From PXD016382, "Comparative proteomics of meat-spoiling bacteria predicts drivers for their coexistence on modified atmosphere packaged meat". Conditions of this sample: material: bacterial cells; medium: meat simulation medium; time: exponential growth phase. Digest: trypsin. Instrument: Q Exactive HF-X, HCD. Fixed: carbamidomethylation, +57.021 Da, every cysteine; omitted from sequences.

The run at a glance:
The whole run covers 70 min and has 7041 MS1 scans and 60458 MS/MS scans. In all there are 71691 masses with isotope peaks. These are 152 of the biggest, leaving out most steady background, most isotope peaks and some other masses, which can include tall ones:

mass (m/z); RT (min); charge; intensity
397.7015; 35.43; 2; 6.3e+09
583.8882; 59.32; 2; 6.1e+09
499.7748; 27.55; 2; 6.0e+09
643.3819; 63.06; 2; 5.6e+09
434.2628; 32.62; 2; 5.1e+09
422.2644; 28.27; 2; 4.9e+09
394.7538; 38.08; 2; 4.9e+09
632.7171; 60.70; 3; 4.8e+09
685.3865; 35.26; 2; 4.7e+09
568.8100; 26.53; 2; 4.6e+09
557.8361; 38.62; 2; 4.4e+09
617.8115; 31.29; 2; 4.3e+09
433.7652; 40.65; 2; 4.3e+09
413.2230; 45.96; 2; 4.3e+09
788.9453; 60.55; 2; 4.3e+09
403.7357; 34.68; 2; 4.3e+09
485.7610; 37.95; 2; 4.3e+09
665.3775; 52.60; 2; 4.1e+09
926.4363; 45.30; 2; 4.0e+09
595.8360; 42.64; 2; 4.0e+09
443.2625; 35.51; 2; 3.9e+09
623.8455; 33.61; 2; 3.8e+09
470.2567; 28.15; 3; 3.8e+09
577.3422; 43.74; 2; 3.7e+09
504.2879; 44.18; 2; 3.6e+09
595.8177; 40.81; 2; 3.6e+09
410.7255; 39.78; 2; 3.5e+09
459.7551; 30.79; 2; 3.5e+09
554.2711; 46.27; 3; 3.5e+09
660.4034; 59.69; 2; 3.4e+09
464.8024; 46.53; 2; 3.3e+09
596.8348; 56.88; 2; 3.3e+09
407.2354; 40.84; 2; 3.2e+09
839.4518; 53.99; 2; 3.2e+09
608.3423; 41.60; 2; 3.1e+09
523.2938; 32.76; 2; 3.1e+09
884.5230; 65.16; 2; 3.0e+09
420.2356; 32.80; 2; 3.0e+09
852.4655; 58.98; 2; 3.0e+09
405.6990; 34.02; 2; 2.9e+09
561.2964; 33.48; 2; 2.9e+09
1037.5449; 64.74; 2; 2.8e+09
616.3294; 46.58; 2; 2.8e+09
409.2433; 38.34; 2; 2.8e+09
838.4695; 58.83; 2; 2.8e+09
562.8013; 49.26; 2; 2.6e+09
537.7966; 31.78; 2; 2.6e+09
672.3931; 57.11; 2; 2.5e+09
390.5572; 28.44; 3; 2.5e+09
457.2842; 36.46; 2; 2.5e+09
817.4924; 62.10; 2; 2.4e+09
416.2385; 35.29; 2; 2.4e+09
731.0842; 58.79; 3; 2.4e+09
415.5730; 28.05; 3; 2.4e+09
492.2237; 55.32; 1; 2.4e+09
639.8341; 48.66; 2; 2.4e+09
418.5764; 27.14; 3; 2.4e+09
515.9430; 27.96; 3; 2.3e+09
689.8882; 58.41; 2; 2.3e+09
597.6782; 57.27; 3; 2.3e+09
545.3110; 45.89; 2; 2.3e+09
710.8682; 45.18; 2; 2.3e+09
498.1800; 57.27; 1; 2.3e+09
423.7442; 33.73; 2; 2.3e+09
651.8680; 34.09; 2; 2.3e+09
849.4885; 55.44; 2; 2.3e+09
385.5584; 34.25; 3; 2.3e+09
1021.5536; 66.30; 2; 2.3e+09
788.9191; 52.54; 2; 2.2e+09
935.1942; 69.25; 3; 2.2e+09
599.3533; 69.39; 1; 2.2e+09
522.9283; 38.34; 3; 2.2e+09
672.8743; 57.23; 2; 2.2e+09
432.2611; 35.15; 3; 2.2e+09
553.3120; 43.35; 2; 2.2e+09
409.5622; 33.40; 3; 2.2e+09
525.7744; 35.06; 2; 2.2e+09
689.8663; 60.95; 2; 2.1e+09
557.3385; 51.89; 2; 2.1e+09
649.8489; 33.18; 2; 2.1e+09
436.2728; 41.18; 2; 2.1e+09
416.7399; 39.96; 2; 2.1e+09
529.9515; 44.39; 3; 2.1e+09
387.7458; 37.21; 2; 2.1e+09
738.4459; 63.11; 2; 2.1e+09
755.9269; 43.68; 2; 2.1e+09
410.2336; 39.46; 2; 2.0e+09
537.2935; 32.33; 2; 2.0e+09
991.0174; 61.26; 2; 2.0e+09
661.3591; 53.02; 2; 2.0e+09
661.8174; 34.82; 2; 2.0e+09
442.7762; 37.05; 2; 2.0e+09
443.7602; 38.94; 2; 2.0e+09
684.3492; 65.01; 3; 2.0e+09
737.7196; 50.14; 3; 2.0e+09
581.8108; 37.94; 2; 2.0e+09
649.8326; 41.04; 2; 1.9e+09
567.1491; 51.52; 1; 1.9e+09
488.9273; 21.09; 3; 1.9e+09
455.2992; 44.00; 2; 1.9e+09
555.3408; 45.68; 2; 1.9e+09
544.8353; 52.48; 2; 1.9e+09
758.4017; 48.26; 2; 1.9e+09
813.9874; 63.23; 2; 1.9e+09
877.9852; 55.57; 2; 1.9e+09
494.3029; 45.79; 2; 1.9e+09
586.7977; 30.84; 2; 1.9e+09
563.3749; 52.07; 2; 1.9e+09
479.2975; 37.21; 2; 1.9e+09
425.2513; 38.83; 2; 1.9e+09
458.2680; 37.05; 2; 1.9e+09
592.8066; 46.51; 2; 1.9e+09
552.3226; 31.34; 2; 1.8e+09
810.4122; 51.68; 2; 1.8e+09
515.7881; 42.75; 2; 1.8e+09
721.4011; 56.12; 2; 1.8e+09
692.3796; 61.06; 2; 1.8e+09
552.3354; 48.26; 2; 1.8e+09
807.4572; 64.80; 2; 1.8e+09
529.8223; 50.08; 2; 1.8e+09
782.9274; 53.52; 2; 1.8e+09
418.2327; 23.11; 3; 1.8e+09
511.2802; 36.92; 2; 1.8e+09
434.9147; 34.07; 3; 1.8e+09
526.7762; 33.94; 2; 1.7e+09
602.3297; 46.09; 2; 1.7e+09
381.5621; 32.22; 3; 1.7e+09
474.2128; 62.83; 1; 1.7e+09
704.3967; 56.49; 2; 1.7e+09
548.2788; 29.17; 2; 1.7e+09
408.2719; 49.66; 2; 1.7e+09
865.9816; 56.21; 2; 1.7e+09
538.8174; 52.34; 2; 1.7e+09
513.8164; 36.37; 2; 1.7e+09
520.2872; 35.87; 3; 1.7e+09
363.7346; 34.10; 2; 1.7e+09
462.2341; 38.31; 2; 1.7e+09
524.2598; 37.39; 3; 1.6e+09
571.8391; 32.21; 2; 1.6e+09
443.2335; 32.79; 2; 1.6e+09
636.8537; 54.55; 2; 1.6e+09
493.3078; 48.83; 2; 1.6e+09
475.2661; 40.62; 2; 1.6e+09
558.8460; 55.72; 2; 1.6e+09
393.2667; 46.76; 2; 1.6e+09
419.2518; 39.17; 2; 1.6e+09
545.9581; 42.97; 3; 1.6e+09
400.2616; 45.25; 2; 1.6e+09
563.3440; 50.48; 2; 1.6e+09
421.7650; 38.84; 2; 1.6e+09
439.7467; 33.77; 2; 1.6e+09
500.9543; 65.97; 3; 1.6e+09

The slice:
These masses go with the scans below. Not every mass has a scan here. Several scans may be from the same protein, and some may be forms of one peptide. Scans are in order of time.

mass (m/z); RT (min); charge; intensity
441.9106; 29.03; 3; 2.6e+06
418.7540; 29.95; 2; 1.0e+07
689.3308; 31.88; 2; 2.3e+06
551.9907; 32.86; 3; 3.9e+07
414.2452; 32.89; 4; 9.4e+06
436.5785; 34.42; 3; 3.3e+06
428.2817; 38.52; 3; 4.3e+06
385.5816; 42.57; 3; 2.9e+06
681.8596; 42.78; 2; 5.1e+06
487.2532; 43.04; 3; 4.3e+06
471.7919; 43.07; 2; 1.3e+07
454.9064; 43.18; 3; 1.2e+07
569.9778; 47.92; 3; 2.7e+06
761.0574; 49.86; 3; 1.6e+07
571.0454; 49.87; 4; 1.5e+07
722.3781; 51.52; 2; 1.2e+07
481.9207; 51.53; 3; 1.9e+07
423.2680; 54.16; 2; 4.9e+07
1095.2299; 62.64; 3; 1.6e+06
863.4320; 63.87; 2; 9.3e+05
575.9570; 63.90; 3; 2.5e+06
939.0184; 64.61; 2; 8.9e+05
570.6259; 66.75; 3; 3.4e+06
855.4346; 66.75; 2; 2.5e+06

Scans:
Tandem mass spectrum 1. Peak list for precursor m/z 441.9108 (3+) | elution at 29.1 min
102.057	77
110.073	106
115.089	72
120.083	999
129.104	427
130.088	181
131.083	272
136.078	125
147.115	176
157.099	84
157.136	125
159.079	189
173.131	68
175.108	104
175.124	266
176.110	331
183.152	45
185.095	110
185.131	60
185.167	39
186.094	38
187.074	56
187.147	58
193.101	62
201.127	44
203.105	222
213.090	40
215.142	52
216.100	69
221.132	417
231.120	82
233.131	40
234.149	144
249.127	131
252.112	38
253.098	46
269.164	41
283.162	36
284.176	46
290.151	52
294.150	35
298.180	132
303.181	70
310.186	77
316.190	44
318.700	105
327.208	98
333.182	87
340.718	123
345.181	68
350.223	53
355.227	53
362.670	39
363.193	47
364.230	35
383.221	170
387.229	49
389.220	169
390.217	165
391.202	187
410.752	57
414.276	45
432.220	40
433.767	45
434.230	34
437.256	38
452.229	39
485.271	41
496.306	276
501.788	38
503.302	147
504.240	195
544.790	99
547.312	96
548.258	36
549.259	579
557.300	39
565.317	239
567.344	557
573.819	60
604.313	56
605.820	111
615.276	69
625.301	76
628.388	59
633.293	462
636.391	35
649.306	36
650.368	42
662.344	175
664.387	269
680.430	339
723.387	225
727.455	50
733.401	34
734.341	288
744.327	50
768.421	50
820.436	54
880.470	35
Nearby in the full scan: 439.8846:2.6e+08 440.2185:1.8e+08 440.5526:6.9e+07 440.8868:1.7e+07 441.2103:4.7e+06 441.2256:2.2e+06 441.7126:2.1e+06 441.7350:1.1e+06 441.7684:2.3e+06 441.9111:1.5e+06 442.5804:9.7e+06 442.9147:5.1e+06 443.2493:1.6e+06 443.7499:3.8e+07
Candidate sequences:
#1 LSDKFVKDPM[Oxidation]K	almost certain, 99%
From: RNA helicase transcriptional accessory protein (tex, A0A1D2LP95)
Ions assigned:
F immonium	120.083
y1-H2O	129.104
y1-NH3	130.088
y1	147.115
a2	173.131
b2	201.127
y2	294.150
y3-CH4SO	327.208
y3	391.202
y7-NH3^2	432.220
y10-CH4SO^2	573.819
y10^2	605.820
y6	733.401
y7	880.470
Likely co-fragmented peptide: TTIAIAHR (2+), giving b2 203.105, b3 316.190, y3 383.221, b4 387.229, y4 496.306, y5 567.344, y6 680.430

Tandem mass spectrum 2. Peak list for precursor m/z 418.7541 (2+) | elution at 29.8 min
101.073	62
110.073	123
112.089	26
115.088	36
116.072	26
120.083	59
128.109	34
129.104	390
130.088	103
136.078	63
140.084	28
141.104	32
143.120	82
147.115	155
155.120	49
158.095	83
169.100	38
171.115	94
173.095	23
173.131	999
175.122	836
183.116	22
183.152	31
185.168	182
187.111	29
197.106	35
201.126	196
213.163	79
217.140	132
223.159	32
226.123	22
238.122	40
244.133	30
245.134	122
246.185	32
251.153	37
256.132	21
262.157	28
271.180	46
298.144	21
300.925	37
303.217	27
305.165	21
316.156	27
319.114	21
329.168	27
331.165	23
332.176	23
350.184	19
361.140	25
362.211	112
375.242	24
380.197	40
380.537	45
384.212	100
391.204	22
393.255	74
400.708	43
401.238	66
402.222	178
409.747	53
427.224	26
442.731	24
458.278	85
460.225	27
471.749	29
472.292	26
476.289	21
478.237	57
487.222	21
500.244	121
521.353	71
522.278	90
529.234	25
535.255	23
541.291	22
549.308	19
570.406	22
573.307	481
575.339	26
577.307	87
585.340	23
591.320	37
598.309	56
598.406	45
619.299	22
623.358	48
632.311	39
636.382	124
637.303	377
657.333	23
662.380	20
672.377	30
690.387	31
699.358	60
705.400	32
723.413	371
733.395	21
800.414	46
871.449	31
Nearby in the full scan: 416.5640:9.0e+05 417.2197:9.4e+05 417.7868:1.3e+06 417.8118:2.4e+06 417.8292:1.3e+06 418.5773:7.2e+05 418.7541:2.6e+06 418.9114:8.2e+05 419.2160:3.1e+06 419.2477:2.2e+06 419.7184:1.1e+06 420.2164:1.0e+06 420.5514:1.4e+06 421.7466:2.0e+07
Relative to scan 1, the neutral mass is about 487.22 Da lighter. The peaks in common include scan 1's b2 and y1. Moved by the same mass, divided by the ion's charge: that scan's y6 to 246.185 (y2 here), y7 to 393.255 (y3 here), y10^2 to 362.211 (y6^2 here).
Candidate sequences:
#1 LSDKFVK	almost certain, 99%
From: RNA helicase transcriptional accessory protein (tex, A0A1D2LP95)
Ions assigned:
F immonium	120.083
y1-H2O	129.104
y1-NH3	130.088
y1	147.115
a2	173.131
b2-H2O	183.116
b2	201.126
y2	246.185
b3-H2O	298.144
b3	316.156
SDK internal	331.165
y6^2	362.211
y3-H2O	375.242
DKF internal	391.204
y3	393.255
prec-H2O^2	409.747
b4-NH3	427.224
SDKF internal	478.237
y4	521.353
b5-H2O	573.307
b5	591.320
y5	636.382
b6-H2O	672.377
b6	690.387
y6-H2O	705.400
y6	723.413

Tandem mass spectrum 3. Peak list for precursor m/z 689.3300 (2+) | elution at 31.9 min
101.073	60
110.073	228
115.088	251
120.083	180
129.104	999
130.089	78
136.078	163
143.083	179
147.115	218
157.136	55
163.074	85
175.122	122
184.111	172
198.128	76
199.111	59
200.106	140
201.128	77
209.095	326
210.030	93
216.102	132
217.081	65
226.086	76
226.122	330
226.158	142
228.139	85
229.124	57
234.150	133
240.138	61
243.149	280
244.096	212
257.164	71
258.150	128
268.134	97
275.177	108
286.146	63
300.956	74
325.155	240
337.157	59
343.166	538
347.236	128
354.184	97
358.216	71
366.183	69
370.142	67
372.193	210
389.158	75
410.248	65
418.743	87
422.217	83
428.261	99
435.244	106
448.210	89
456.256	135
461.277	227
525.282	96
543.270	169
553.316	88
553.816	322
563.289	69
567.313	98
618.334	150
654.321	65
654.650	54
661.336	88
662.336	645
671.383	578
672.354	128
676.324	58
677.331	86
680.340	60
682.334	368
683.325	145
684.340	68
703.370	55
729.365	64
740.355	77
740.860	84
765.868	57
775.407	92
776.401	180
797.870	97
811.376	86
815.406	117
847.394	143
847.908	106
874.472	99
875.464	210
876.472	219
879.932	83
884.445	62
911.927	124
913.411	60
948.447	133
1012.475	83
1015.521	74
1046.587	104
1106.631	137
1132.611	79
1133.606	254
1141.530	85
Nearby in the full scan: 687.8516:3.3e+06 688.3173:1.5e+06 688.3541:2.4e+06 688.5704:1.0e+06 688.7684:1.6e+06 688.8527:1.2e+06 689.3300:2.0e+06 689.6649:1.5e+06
Candidate sequences: not identified

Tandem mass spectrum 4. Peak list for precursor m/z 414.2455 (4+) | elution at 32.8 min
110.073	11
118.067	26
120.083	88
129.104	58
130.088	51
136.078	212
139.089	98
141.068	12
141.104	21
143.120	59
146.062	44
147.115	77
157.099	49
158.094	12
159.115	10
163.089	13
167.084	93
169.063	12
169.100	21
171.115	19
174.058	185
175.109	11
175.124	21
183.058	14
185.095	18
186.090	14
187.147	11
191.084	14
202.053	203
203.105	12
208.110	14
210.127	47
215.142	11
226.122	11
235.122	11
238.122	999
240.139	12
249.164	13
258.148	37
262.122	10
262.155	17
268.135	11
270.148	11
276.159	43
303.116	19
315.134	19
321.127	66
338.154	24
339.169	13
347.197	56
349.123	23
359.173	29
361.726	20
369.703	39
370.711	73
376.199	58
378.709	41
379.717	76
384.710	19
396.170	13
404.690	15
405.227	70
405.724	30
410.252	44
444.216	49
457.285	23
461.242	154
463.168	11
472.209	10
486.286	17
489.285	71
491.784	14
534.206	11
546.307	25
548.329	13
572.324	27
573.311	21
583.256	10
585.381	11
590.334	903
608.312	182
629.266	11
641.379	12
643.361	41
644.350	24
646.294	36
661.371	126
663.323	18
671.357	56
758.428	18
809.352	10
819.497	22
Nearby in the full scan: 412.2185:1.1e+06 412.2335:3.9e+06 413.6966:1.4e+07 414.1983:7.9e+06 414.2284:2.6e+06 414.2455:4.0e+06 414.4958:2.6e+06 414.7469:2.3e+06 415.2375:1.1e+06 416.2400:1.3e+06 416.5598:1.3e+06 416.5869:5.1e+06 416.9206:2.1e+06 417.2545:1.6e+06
Candidate sequences:
#1 AVTTSVIYPHKPVNK	almost certain, 99%
From: RNA helicase transcriptional accessory protein (tex, A0A1D2LP95)
Ions assigned:
H immonium	110.073
y1-H2O	129.104
y1-NH3	130.088
Y immonium	136.078
a2	143.120
y1	147.115
b2	171.115
y6^2	361.726
y7^2	410.252
y4	457.285
y8^2	491.784
y9^2	548.329
y5	585.381
b11-H2O^2	590.334
y11^2	641.379
y7	819.497

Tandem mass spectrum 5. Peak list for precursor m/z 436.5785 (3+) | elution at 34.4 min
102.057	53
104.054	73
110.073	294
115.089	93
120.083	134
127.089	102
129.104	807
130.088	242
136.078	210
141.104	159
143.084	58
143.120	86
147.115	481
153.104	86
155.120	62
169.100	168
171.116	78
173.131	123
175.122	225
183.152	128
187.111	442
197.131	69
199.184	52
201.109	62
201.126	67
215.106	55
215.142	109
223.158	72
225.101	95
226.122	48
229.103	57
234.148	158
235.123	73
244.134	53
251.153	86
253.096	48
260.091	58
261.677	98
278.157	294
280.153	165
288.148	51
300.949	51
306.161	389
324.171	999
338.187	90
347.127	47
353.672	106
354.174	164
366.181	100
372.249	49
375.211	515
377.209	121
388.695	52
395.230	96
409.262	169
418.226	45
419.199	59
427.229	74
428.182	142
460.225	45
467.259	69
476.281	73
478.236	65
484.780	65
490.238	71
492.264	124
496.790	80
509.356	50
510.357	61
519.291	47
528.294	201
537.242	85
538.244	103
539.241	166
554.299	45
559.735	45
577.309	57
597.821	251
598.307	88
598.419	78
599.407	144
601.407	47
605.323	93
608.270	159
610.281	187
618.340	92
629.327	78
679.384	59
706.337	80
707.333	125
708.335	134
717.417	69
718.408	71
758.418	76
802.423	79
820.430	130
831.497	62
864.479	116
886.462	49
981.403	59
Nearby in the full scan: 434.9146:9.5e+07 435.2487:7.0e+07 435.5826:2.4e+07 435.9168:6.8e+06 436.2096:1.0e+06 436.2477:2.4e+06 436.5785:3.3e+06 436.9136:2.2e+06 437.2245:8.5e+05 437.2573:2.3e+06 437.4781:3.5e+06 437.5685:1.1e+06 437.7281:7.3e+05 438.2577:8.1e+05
Compared with scan 1, the neutral mass is about 16.00 Da lighter. The peaks in common include scan 1's b2 and y1. Shifted by that mass, divided by the ion's charge: that scan's y2 to 278.157, y3 to 375.211, y7 to 864.479, y10^2 to 597.821.
Candidate sequences:
#1 LSDKFVKDPMK	almost certain, 99%
From: RNA helicase transcriptional accessory protein (tex, A0A1D2LP95)
Ions assigned:
M immonium	104.054
F immonium	120.083
y1-H2O	129.104
y1-NH3	130.088
y1	147.115
a2	173.131
b2	201.126
y2	278.157
y3	375.211
b4-NH3	427.229
b8^2	467.259
y4	490.238
y8^2	496.790
y9^2	554.299
y10^2	597.821
y5	618.340
y7	864.479

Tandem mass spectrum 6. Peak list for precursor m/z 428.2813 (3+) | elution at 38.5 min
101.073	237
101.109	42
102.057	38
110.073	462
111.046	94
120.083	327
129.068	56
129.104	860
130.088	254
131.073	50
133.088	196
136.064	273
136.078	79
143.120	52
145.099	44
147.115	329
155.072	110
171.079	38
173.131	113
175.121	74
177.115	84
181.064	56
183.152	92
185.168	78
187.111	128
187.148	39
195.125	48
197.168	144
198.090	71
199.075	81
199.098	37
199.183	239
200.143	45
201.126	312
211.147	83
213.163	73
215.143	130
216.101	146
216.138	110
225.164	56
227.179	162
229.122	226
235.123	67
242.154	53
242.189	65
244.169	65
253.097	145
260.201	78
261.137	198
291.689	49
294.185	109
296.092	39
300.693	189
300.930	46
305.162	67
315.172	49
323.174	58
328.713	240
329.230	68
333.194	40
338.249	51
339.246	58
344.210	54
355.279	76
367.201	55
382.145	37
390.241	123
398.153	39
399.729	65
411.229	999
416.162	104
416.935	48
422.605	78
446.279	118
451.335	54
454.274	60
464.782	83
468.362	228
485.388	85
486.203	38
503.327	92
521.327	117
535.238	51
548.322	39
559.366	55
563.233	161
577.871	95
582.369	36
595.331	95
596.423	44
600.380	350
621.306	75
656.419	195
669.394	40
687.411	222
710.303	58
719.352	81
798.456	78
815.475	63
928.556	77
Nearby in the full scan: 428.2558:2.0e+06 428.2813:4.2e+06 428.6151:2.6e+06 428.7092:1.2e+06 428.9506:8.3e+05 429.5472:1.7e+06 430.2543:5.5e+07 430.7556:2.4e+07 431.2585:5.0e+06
Candidate sequences:
#1 KLLLQSPLKDK	almost certain, 99%
From: RNA helicase transcriptional accessory protein (tex, A0A1D2LP95)
Ions assigned:
Q immonium	101.073
a1	101.109
y1-H2O	129.104
y1-NH3	130.088
y1	147.115
y3-NH3^2	187.111
b2-NH3	225.164
b2	242.189
y5-H2O^2	291.689
y5^2	300.693
b3-NH3	338.249
PLK internal	339.246
y6^2	344.210
b3	355.279
y3	390.241
y7-NH3^2	399.729
prec-NH3^3	422.605
b4-NH3	451.335
PLKD internal	454.274
y8^2	464.782
b4	468.362
y4	503.327
y9^2	521.327
y10^2	577.871
y5-H2O	582.369
b5	596.423
y5	600.380
y6	687.411
y7	815.475
y8	928.556

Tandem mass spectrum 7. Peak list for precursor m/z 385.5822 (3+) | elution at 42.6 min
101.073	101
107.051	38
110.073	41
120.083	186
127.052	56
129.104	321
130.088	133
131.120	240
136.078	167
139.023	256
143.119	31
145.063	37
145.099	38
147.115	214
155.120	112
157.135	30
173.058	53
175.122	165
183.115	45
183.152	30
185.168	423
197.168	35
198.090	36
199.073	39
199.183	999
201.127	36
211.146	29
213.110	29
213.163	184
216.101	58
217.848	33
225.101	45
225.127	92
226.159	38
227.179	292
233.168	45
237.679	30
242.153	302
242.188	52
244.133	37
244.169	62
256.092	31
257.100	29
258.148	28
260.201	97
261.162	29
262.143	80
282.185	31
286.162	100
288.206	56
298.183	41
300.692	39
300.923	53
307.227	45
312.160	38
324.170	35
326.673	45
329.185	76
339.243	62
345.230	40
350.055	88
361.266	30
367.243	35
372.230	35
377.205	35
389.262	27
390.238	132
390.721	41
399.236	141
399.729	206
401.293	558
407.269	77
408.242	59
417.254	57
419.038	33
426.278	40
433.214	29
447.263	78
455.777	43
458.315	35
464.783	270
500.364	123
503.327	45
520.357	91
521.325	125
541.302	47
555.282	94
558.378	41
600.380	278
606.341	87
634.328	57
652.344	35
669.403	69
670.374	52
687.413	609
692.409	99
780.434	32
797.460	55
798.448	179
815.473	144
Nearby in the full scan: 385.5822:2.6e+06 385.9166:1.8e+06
Compared with scan 6, this peptide measures about 128.10 Da lighter. The peaks in common include that scan's y3, y4, y5, y5^2, y6, y7, y8^2 and y9^2. Moved by the same mass: scan 6's b3 to 227.179 (b2 here).
Candidate sequences:
#1 LLLQSPLKDK	almost certain, 99%
From: RNA helicase transcriptional accessory protein (tex, A0A1D2LP95)
Ions assigned:
Q immonium	101.073
y1-H2O	129.104
y1-NH3	130.088
y1	147.115
PL-CO internal	183.152
QS-H2O internal	198.090
a2	199.183
PL internal	211.146
QS internal	216.101
b2	227.179
LQ internal	242.153
LK internal	242.188
y2-H2O	244.133
y2	262.143
y5^2	300.692
LQS internal	329.185
PLK internal	339.243
y3-H2O	372.230
y3	390.238
y7-H2O^2	399.236
y7-NH3^2	399.729
y7^2	408.242
SPLK internal	426.278
y8-H2O^2	455.777
y8^2	464.783
y4	503.327
y9^2	521.325
y5	600.380
y6-H2O	669.403
y6	687.413
y7-H2O	797.460
y7-NH3	798.448
y7	815.473

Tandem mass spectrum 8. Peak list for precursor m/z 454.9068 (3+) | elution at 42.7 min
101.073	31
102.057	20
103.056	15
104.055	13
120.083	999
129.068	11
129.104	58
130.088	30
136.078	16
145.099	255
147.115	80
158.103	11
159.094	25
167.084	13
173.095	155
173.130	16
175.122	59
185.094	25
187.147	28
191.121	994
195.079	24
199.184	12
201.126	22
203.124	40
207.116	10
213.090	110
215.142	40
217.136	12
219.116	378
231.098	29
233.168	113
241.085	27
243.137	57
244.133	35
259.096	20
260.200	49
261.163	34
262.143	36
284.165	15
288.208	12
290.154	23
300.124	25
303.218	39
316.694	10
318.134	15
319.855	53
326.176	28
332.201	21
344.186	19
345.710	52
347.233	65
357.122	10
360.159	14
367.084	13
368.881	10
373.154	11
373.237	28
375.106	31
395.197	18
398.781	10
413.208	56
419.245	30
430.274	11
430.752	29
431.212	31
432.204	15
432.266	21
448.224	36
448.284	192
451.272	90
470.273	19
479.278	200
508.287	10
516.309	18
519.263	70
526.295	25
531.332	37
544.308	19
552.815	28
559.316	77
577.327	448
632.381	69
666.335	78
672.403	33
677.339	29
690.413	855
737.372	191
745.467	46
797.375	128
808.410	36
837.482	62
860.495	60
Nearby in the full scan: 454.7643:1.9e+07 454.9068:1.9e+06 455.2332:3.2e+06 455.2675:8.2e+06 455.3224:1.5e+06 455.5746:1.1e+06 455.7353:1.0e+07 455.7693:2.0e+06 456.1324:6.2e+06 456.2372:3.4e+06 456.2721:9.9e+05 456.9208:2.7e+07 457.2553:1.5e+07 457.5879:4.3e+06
Candidate sequences:
#1 EEFPDLTVEKR	almost certain, 99%
From: RNA helicase transcriptional accessory protein (tex, A0A1D2LP95)
Ions assigned:
a1	102.057
F immonium	120.083
y1	175.122
a2	231.098
b2-H2O	241.085
b2	259.096
y2	303.218
y5^2	316.694
y8^3	319.855
PDL internal	326.176
FPD internal	360.159
y9^3	368.881
y6^2	373.237
y7^2	430.752
y3	432.266
y8-H2O^2	470.273
y8^2	479.278
PDLTV internal	526.295
y4	531.332
y9^2	552.815
y5	632.381
y6	745.467
y7	860.495
Likely co-fragmented peptide: TAAFAWDK (2+), giving y1 147.115, b2 173.095, b3 244.133, y2 262.143, y3 448.224, y4 519.263, y5 666.335, y6 737.372, y7 808.410

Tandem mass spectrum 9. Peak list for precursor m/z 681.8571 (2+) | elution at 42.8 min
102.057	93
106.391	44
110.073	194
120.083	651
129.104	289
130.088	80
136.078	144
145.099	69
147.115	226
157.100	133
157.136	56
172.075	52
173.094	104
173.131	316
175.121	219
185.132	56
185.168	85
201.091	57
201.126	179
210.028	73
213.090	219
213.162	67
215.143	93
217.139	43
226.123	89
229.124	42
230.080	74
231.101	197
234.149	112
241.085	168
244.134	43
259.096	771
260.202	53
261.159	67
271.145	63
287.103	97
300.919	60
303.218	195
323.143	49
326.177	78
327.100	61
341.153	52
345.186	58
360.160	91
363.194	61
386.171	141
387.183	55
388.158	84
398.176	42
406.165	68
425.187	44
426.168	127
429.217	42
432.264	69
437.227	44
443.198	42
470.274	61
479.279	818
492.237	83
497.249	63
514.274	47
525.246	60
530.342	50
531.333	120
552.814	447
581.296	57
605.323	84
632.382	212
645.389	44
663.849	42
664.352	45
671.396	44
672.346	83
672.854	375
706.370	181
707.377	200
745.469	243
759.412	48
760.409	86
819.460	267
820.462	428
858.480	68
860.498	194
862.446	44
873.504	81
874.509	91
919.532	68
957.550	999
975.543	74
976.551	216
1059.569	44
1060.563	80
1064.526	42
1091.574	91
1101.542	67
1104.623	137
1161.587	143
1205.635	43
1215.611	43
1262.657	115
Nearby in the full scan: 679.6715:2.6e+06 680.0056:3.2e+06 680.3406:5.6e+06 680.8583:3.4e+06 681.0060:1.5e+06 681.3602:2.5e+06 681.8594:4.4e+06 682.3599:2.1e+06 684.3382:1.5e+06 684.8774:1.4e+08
The same neutral mass as scan 8, at another charge and at about the same time. The peaks in common include that scan's y2, y3, y4, y5, y6, y7, y8^2 and y9^2.
Candidate sequences:
#1 EEFPDLTVEKR	almost certain, 99%
From: RNA helicase transcriptional accessory protein (tex, A0A1D2LP95)
Ions assigned:
a1	102.057
F immonium	120.083
TV-CO internal	173.131
y1	175.121
TV internal	201.126
PD internal	213.090
LT internal	215.143
DL internal	229.124
a2	231.101
b2-H2O	241.085
b2	259.096
y2	303.218
PDL internal	326.177
FPD internal	360.160
b3-H2O	388.158
b3	406.165
y3	432.264
y8-H2O^2	470.274
y8^2	479.279
y4	531.333
y9^2	552.814
y5	632.382
prec-H2O^2	672.854
y6	745.469
y7	860.498
y8	957.550
y9	1104.623

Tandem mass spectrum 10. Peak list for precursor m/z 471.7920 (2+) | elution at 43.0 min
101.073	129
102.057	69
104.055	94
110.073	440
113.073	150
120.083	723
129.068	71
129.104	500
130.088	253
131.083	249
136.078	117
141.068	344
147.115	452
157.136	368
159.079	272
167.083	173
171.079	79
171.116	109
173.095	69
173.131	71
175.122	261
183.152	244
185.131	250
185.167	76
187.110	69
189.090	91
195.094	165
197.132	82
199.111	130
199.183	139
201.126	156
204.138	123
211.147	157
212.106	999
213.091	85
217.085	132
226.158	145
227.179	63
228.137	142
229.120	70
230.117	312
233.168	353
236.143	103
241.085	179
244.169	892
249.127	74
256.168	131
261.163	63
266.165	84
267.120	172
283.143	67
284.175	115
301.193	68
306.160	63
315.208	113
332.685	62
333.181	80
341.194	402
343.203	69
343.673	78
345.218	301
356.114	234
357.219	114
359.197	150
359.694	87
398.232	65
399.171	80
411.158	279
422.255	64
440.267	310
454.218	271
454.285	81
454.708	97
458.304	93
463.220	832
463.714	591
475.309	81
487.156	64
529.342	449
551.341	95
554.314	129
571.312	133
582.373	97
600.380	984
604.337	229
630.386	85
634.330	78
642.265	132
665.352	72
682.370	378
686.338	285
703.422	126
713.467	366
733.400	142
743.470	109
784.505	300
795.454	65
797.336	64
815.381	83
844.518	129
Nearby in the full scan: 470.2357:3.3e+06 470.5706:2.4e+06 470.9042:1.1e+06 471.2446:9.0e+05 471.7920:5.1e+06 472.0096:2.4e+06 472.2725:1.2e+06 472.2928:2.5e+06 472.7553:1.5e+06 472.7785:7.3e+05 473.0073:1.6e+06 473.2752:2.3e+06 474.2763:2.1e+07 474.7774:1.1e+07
Candidate sequences:
#1 GTALAALTPK	almost certain, 99%
From: DNA-binding response regulator (CNY62_10000, A0A1D2LZ62)
Ions assigned:
y1-H2O	129.104
y1-NH3	130.088
a2	131.083
b2-H2O	141.068
y1	147.115
b2	159.079
b3-H2O	212.106
y2-H2O	226.158
b3	230.117
y2	244.169
y5-H2O^2	256.168
a4	315.208
b4	343.203
y3	345.218
TALA internal	357.219
y4	458.304
y5	529.342
y6-H2O	582.373
y6	600.380
y7	713.467
y8	784.505

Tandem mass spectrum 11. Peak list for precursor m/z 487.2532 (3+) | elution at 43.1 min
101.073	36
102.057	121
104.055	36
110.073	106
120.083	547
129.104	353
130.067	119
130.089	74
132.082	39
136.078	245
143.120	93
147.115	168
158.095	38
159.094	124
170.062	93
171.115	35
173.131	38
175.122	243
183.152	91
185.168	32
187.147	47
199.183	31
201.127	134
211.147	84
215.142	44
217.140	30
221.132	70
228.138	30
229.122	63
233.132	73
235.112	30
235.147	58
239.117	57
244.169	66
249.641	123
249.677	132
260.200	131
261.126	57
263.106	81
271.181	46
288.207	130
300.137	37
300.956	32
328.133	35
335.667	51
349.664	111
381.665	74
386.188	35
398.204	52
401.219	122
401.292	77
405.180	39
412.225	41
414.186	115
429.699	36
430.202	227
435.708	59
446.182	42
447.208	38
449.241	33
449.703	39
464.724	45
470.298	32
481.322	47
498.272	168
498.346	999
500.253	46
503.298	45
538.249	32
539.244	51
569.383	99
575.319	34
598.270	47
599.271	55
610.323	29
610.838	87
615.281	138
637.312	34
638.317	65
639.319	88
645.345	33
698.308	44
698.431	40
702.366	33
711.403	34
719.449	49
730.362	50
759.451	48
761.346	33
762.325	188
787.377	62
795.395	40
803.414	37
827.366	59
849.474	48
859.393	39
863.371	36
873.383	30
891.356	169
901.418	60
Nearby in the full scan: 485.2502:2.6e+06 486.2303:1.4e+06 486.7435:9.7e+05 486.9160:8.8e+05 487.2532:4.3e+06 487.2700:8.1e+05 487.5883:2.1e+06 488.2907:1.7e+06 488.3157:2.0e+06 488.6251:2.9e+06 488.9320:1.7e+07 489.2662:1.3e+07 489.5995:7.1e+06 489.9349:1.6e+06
Candidate sequences:
#1 DLRDDM[Oxidation]EAPLLR	almost certain, 99%
From: RNA helicase transcriptional accessory protein (tex, A0A1D2LP95)
Ions assigned:
E immonium	102.057
M immonium	104.055
y1-NH3	158.095
y1	175.122
a2	201.127
b2	229.122
y4^2	249.677
y2-NH3	271.181
y2	288.207
b6^2	381.665
y3	401.292
b7^2	446.182
y4-NH3	481.322
y4	498.346
b4	500.253
y5	569.383
b5	615.281
y6	698.431
b6	762.325
b7-CH4SO	827.366
a7	863.371
b7	891.356

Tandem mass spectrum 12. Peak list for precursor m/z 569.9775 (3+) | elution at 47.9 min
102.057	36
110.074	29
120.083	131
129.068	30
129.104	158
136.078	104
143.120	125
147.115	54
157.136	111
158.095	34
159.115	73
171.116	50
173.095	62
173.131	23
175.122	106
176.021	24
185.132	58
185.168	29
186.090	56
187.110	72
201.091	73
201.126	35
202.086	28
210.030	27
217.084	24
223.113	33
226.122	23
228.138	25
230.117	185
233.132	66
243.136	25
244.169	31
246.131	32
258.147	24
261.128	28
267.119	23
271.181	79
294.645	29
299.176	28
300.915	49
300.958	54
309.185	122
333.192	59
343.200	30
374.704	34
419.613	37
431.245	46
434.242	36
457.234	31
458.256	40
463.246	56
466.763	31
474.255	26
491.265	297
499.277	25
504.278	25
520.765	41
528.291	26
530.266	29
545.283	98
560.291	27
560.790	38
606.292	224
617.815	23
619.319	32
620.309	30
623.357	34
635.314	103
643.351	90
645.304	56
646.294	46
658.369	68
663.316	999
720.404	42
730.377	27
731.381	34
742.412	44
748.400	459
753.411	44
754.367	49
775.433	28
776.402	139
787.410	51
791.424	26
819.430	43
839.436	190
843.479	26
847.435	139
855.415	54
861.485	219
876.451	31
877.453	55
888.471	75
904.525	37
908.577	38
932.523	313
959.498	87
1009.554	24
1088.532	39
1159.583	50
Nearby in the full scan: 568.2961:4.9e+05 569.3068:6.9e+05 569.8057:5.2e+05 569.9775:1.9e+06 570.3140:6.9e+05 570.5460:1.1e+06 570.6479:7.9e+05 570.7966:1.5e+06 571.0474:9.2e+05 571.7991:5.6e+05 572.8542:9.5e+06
Candidate sequences:
#1 KYDVEIIAIGN[Deamidated]GTASR	almost certain, 99%
From: RNA helicase transcriptional accessory protein (tex, A0A1D2LP95)
Ions assigned:
E immonium	102.057
Y immonium	136.078
IG-CO internal	143.120
IA-CO internal	157.136
y1-NH3	158.095
IG internal	171.116
TA internal	173.095
y1	175.122
IA internal	185.132
GTA internal	230.117
EI internal	243.136
y6-H2O^2	294.645
y3	333.192
b6^2	374.704
b7^2	431.245
y4	434.242
DVEI internal	457.234
b8-NH3^2	458.256
b8^2	466.763
y5	491.265
y6	606.292
b5	635.314
y7-H2O	645.304
y7-NH3	646.294
y7	663.316
a6	720.404
b6	748.400
y8	776.402
b7-H2O	843.479
y9	847.435
b7	861.485
a8	904.525
b8	932.523

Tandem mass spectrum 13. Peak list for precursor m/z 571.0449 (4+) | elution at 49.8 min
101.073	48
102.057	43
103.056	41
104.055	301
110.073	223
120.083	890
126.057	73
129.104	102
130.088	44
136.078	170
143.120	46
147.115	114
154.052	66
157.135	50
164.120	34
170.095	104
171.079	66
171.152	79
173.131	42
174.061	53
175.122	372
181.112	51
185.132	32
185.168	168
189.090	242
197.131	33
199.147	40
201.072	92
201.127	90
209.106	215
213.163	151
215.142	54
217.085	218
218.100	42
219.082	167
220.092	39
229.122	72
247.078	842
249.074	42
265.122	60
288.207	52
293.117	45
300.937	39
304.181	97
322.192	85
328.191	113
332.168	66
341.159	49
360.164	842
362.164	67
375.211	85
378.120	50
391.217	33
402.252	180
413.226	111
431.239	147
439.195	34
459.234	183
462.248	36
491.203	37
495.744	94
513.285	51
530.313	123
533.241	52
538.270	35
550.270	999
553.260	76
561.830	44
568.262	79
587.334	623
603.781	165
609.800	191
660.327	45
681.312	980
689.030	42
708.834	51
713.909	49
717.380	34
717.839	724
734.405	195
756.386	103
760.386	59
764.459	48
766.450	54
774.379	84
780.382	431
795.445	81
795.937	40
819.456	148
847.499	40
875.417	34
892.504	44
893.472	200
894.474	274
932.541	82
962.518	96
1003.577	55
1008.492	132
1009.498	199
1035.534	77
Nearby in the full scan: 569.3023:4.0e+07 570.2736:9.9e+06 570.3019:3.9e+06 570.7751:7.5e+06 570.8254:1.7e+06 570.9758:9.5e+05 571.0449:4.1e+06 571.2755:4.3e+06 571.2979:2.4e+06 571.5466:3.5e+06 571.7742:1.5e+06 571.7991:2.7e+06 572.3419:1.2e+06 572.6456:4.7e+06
Candidate sequences:
#1 SELTEHAETHAIDIFGQNLR	almost certain, 99%
From: RNA helicase transcriptional accessory protein (tex, A0A1D2LP95)
Ions assigned:
Q immonium	101.073
E immonium	102.057
H immonium	110.073
F immonium	120.083
y1	175.122
a2	189.090
b2	217.085
y2	288.207
HAI internal	322.192
y3	402.252
y4-NH3	513.285
y4	530.313
b10^2	568.262
y5	587.334
b11^2	603.781
b12^2	660.327
y18^3	689.030
b13-H2O^2	708.834
y6-NH3	717.380
b13^2	717.839
y6	734.405
b14^2	774.379
y7	847.499
y8	962.518
Likely co-fragmented peptide: MDLVMPYDR (2+), giving b2 247.078, b3 360.164, b4 459.234, y4 550.270, y5 681.312, y6 780.382, y7 893.472, y8 1008.492

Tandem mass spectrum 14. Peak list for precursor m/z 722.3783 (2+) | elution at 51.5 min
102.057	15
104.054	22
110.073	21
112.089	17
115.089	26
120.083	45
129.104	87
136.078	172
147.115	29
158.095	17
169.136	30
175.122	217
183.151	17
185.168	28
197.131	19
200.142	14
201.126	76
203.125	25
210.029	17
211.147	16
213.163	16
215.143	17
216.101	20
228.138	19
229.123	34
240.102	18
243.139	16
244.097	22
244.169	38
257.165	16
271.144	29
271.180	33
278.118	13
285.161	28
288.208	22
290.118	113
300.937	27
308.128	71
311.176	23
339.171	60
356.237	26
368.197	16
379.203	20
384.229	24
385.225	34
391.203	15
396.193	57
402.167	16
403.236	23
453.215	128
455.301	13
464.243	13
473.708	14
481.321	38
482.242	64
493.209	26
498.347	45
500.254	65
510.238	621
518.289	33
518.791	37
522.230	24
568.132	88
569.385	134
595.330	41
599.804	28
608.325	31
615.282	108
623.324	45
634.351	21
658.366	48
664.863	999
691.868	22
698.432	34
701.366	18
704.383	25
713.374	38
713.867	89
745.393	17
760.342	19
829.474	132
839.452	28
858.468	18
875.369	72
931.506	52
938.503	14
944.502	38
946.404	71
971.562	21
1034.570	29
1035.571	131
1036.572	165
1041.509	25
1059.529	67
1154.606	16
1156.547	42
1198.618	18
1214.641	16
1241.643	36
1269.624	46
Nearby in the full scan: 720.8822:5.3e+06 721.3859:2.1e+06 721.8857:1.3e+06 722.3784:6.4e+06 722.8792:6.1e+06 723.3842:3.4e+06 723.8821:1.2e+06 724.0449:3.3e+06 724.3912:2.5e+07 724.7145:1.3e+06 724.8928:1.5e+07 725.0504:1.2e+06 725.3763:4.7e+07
Compared with scan 11, the neutral mass is about 16.00 Da lighter. Recurring here: that scan's b2, b4, b5, y1, y2, y4, y5 and y6. Shifted by that mass: that scan's b7 to 875.369.
Candidate sequences:
#1 DLRDDMEAPLLR	almost certain, 99%
From: RNA helicase transcriptional accessory protein (tex, A0A1D2LP95)
Ions assigned:
E immonium	102.057
M immonium	104.054
R-NH3 immonium	112.089
y1-NH3	158.095
y1	175.122
PL-CO internal	183.151
a2	201.126
PL internal	211.147
b2	229.123
y2-NH3	271.180
y2	288.208
b3-NH3	368.197
b3	385.225
y8-NH3^2	464.243
b8^2	473.708
y4-NH3	481.321
b4-H2O	482.242
y4	498.347
b4	500.254
b9^2	522.230
y5	569.385
y10-NH3^2	599.804
y10^2	608.325
b5	615.282
y11^2	664.863
y6	698.432
prec-H2O^2	713.374
prec-NH3^2	713.867
y7	829.474
b7	875.369
y8	944.502
b8	946.404
y9	1059.529
b10	1156.547
a11	1241.643
b11	1269.624

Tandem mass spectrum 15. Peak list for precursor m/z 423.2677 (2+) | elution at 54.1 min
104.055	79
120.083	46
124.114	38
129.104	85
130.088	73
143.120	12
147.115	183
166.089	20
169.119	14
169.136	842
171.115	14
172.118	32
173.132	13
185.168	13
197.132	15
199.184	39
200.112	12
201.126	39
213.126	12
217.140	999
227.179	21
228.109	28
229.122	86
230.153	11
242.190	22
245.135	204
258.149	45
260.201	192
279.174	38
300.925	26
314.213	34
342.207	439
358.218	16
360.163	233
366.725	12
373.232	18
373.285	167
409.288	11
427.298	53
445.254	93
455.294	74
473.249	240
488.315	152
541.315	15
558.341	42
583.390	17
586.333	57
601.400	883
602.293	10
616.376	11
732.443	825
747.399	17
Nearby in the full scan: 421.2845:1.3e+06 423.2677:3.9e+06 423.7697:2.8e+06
Candidate sequences:
#1 IMLDLIK	almost certain, 99%
From: RNA helicase transcriptional accessory protein (tex, A0A1D2LP95)
Ions assigned:
M immonium	104.055
y1-H2O	129.104
y1-NH3	130.088
y1	147.115
LI-CO internal	199.184
LD-CO internal	201.126
a2	217.140
LI internal	227.179
LD internal	229.122
y2-H2O	242.190
b2	245.135
y2	260.201
LDL internal	342.207
b3	358.218
MLD internal	360.163
y6^2	366.725
y3	373.285
a4	445.254
LDLI internal	455.294
b4	473.249
y4	488.315
a5	558.341
y5-H2O	583.390
b5	586.333
y5	601.400
y6	732.443

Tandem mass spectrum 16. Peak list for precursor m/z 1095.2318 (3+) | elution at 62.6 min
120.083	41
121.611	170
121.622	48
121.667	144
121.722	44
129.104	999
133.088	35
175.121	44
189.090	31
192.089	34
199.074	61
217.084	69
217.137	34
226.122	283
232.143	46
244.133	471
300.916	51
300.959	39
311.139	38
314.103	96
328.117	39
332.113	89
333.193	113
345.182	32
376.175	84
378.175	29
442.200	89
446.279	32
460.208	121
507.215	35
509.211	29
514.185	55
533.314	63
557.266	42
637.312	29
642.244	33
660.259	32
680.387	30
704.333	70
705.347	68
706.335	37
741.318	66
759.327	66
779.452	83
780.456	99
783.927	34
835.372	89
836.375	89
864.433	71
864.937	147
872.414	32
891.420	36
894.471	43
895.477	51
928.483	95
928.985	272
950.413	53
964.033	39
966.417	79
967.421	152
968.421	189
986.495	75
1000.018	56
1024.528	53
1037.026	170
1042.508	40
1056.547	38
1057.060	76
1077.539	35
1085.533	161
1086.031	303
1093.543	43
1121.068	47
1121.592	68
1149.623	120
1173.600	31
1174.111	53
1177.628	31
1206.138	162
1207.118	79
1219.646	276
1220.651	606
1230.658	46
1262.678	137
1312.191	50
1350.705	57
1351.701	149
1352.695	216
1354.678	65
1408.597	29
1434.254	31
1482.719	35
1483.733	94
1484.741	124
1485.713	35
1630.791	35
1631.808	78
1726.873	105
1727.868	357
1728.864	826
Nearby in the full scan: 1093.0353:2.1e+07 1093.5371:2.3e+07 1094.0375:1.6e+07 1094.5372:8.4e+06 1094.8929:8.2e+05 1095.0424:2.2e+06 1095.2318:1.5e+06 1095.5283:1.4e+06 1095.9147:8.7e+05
Candidate sequences:
#1 ESEADQVLGLELGADDYVTKPFNALTLM[Oxidation]AR as its M+1 isotope	highly likely, 90%
From: DNA-binding response regulator (CNY62_10000, A0A1D2LZ62)
Ions assigned:
F immonium	120.083
y1	175.121
a2	189.090
b2-H2O	199.074
b2	217.084
b3-H2O	328.117
y3-NH3	376.175
b5-H2O	514.185
b6-H2O	642.244
b6	660.259
b7-H2O	741.318
b7	759.327
b8	872.414
y18^2	1000.018
b10-H2O	1024.528
b10	1042.508
y19^2	1056.547
y20^2	1121.068
y10	1149.623
y21^2	1177.628
y22^2	1206.138
y23^2	1262.678
y24^2	1312.191

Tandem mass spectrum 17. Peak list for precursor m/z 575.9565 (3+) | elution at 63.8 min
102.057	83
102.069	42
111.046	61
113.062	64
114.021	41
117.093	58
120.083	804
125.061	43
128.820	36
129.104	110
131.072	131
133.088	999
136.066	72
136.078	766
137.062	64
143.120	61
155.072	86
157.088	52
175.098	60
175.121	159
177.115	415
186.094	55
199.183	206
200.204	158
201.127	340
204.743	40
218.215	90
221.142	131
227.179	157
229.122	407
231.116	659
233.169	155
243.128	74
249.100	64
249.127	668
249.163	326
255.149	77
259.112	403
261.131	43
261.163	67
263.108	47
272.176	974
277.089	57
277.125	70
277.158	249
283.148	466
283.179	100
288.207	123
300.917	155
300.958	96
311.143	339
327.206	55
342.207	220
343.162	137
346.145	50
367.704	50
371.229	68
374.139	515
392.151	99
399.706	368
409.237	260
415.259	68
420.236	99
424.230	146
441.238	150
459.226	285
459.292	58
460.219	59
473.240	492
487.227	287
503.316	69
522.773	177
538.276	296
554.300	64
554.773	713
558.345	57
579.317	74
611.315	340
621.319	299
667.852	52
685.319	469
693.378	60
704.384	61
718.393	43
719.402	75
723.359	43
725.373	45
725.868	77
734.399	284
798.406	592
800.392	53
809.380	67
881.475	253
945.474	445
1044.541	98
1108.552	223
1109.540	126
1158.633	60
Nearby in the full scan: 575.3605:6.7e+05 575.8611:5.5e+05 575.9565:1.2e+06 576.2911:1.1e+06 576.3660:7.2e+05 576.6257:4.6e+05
Candidate sequences:
#1 EFDLLYFLM[Oxidation]EHPR	almost certain, 99%
From: DNA-binding response regulator (CNY62_10000, A0A1D2LZ62)
Ions assigned:
a1	102.057
F immonium	120.083
Y immonium	136.078
y1	175.121
LL-CO internal	199.183
DL-CO internal	201.127
LL internal	227.179
DL internal	229.122
FL-CO internal	233.169
a2	249.127
LY-CO internal	249.163
y2-NH3	255.149
b2-H2O	259.112
y4-NH3^2	261.131
FL internal	261.163
FD internal	263.108
y2	272.176
M[Oxidation]E internal	277.089
b2	277.125
LY internal	277.158
YF-CO internal	283.148
YF internal	311.143
DLL internal	342.207
y5^2	343.162
y6-CH4SO^2	367.704
b3-H2O	374.139
b3	392.151
y6^2	399.706
y3	409.237
LYF internal	424.230
y7-CH4SO^2	441.238
y7^2	473.240
b4-H2O	487.227
y8-CH4SO^2	522.773
y4	538.276
y8^2	554.773
y9-CH4SO^2	579.317
y9^2	611.315
y5-CH4SO	621.319
y10^2	667.852
y5	685.319
y11-CH4SO^2	693.378
y11^2	725.373
y11^2+i	725.868
y6-CH4SO	734.399
y6	798.406
y7-CH4SO	881.475
y7	945.474
y8-CH4SO	1044.541

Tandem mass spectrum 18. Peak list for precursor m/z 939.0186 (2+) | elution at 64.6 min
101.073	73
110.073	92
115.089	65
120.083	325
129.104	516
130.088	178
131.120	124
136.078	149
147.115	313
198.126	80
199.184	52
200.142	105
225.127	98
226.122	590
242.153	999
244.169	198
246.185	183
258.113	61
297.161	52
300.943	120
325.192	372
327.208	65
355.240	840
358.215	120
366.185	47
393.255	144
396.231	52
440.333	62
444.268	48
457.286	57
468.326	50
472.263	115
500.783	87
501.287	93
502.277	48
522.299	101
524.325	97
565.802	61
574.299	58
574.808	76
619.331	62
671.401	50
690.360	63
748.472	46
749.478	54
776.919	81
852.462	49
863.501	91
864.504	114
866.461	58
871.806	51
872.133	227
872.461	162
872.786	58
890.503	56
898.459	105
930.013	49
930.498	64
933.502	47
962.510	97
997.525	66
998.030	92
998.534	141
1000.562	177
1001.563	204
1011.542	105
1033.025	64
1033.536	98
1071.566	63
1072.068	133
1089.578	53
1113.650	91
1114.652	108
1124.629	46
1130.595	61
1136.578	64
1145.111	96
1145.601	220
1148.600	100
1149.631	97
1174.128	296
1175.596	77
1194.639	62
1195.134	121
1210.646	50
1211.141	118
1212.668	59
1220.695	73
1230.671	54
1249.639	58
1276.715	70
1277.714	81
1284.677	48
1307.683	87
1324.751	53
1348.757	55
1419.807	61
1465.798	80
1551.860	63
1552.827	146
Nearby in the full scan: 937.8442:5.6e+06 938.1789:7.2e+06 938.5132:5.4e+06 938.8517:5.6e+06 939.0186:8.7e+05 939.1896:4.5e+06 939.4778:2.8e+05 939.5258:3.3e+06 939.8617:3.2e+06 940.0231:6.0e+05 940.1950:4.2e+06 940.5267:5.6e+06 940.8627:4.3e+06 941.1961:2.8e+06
Candidate sequences:
#1 QETVAQAAIIAAITDAYK	more likely than not, 75%
From: RNA helicase transcriptional accessory protein (tex, A0A1D2LP95), if the peptide is right
Ions assigned:
a1	101.073
y1-H2O	129.104
y1-NH3	130.088
Y immonium	136.078
y1	147.115
b2	258.113
y8	852.462
y17-NH3^2	866.461
prec-H2O^2	930.013
prec-NH3^2	930.498
b12-H2O	1149.631
y12	1220.695
y13	1348.757
y14	1419.807
Likely co-fragmented peptide: KAPQVFFAGNSISSTYLHDLIEFVK (3+), giving b2 200.142, y2 246.185, y3 393.255, y4 522.299, b5 524.325, b6 671.401, y6 748.472, y7 863.501, y8 1000.562, y9 1113.650, y10 1276.715

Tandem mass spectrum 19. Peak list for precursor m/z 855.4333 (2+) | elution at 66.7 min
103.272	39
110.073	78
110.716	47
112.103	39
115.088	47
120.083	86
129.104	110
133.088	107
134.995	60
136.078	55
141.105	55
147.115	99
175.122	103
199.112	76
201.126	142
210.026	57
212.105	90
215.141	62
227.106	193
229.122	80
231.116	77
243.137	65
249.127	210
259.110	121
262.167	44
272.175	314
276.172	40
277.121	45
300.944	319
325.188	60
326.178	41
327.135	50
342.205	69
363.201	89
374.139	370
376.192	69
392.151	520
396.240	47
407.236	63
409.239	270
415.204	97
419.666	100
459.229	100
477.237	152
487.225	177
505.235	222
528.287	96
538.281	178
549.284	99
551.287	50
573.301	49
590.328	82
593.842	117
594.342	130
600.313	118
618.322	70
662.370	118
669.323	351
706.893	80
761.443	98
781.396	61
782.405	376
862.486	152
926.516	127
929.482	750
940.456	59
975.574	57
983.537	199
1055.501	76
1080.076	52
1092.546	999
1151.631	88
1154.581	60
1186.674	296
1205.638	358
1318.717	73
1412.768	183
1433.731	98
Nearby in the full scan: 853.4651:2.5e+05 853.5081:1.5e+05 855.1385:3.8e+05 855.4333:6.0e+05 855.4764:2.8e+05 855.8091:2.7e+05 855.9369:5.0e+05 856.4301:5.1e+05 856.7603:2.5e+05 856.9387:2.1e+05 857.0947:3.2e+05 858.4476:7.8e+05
Relative to scan 17, the neutral mass is about 16.00 Da lighter. Recurring here: that scan's b2, b3, y1, y2, y3 and y4. Moved by the same mass: scan 17's y5 to 669.323, y6 to 782.405, y7 to 929.482.
Candidate sequences:
#1 EFDLLYFLMEHPR	almost certain, 99%
From: DNA-binding response regulator (CNY62_10000, A0A1D2LZ62)
Ions assigned:
H immonium	110.073
F immonium	120.083
Y immonium	136.078
y1	175.122
DL-CO internal	201.126
DL internal	229.122
a2	249.127
b2-H2O	259.110
y2	272.175
b2	277.121
DLL internal	342.205
b3-H2O	374.139
FDL internal	376.192
b3	392.151
y3	409.239
b4-H2O	487.225
b4	505.235
y4	538.281
a5	590.328
b5-H2O	600.313
b5	618.322
y5	669.323
b6	781.396
y6	782.405
y7	929.482
y8	1092.546
b9-H2O	1154.581
y9	1205.638
y10	1318.717
y11	1433.731

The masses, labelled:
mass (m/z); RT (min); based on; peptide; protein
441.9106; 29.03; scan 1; LSDKFVKDPM[Oxidation]K; tex
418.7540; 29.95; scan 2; LSDKFVK; tex
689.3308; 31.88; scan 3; not assigned; -
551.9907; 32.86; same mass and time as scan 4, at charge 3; AVTTSVIYPHKPVNK; tex
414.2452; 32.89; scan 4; AVTTSVIYPHKPVNK; tex
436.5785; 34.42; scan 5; LSDKFVKDPMK; tex
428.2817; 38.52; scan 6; KLLLQSPLKDK; tex
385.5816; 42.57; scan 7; LLLQSPLKDK; tex
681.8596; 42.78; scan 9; EEFPDLTVEKR; tex
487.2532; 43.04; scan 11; DLRDDM[Oxidation]EAPLLR; tex
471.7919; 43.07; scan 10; GTALAALTPK; DNA-binding response regulator (A0A1D2LZ62)
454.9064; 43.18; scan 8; EEFPDLTVEKR; tex
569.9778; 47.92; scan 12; KYDVEIIAIGN[Deamidated]GTASR; tex
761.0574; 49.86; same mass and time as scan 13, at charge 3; SELTEHAETHAIDIFGQNLR; tex
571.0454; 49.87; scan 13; SELTEHAETHAIDIFGQNLR; tex
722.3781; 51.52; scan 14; DLRDDMEAPLLR; tex
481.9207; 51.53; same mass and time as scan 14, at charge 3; DLRDDMEAPLLR; tex
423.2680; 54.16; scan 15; IMLDLIK; tex
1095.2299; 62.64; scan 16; ESEADQVLGLELGADDYVTKPFNALTLM[Oxidation]AR as its M+1 isotope; DNA-binding response regulator (A0A1D2LZ62)
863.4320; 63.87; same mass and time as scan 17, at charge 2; EFDLLYFLM[Oxidation]EHPR; DNA-binding response regulator (A0A1D2LZ62)
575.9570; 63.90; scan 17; EFDLLYFLM[Oxidation]EHPR; DNA-binding response regulator (A0A1D2LZ62)
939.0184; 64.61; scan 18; QETVAQAAIIAAITDAYK (uncertain); tex, if the peptide is right
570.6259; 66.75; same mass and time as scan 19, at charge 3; EFDLLYFLMEHPR; DNA-binding response regulator (A0A1D2LZ62)
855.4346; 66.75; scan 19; EFDLLYFLMEHPR; DNA-binding response regulator (A0A1D2LZ62)

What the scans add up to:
- Scans 1, 2, 4, 5, 6, 7, 8, 9, 11, 12, 13, 14 and 15: 10 peptides of RNA helicase transcriptional accessory protein (tex, A0A1D2LP95). These scans cover residues 288-318, 342-356, 363-385, 423-433, 623-634 and 678-688 of its 721 residues. Scan 18 may belong here too.
- Scans 10, 16, 17 and 19: 3 peptides of DNA-binding response regulator (CNY62_10000, A0A1D2LZ62). These scans cover residues 83-112 and 153-175 of its 232 residues.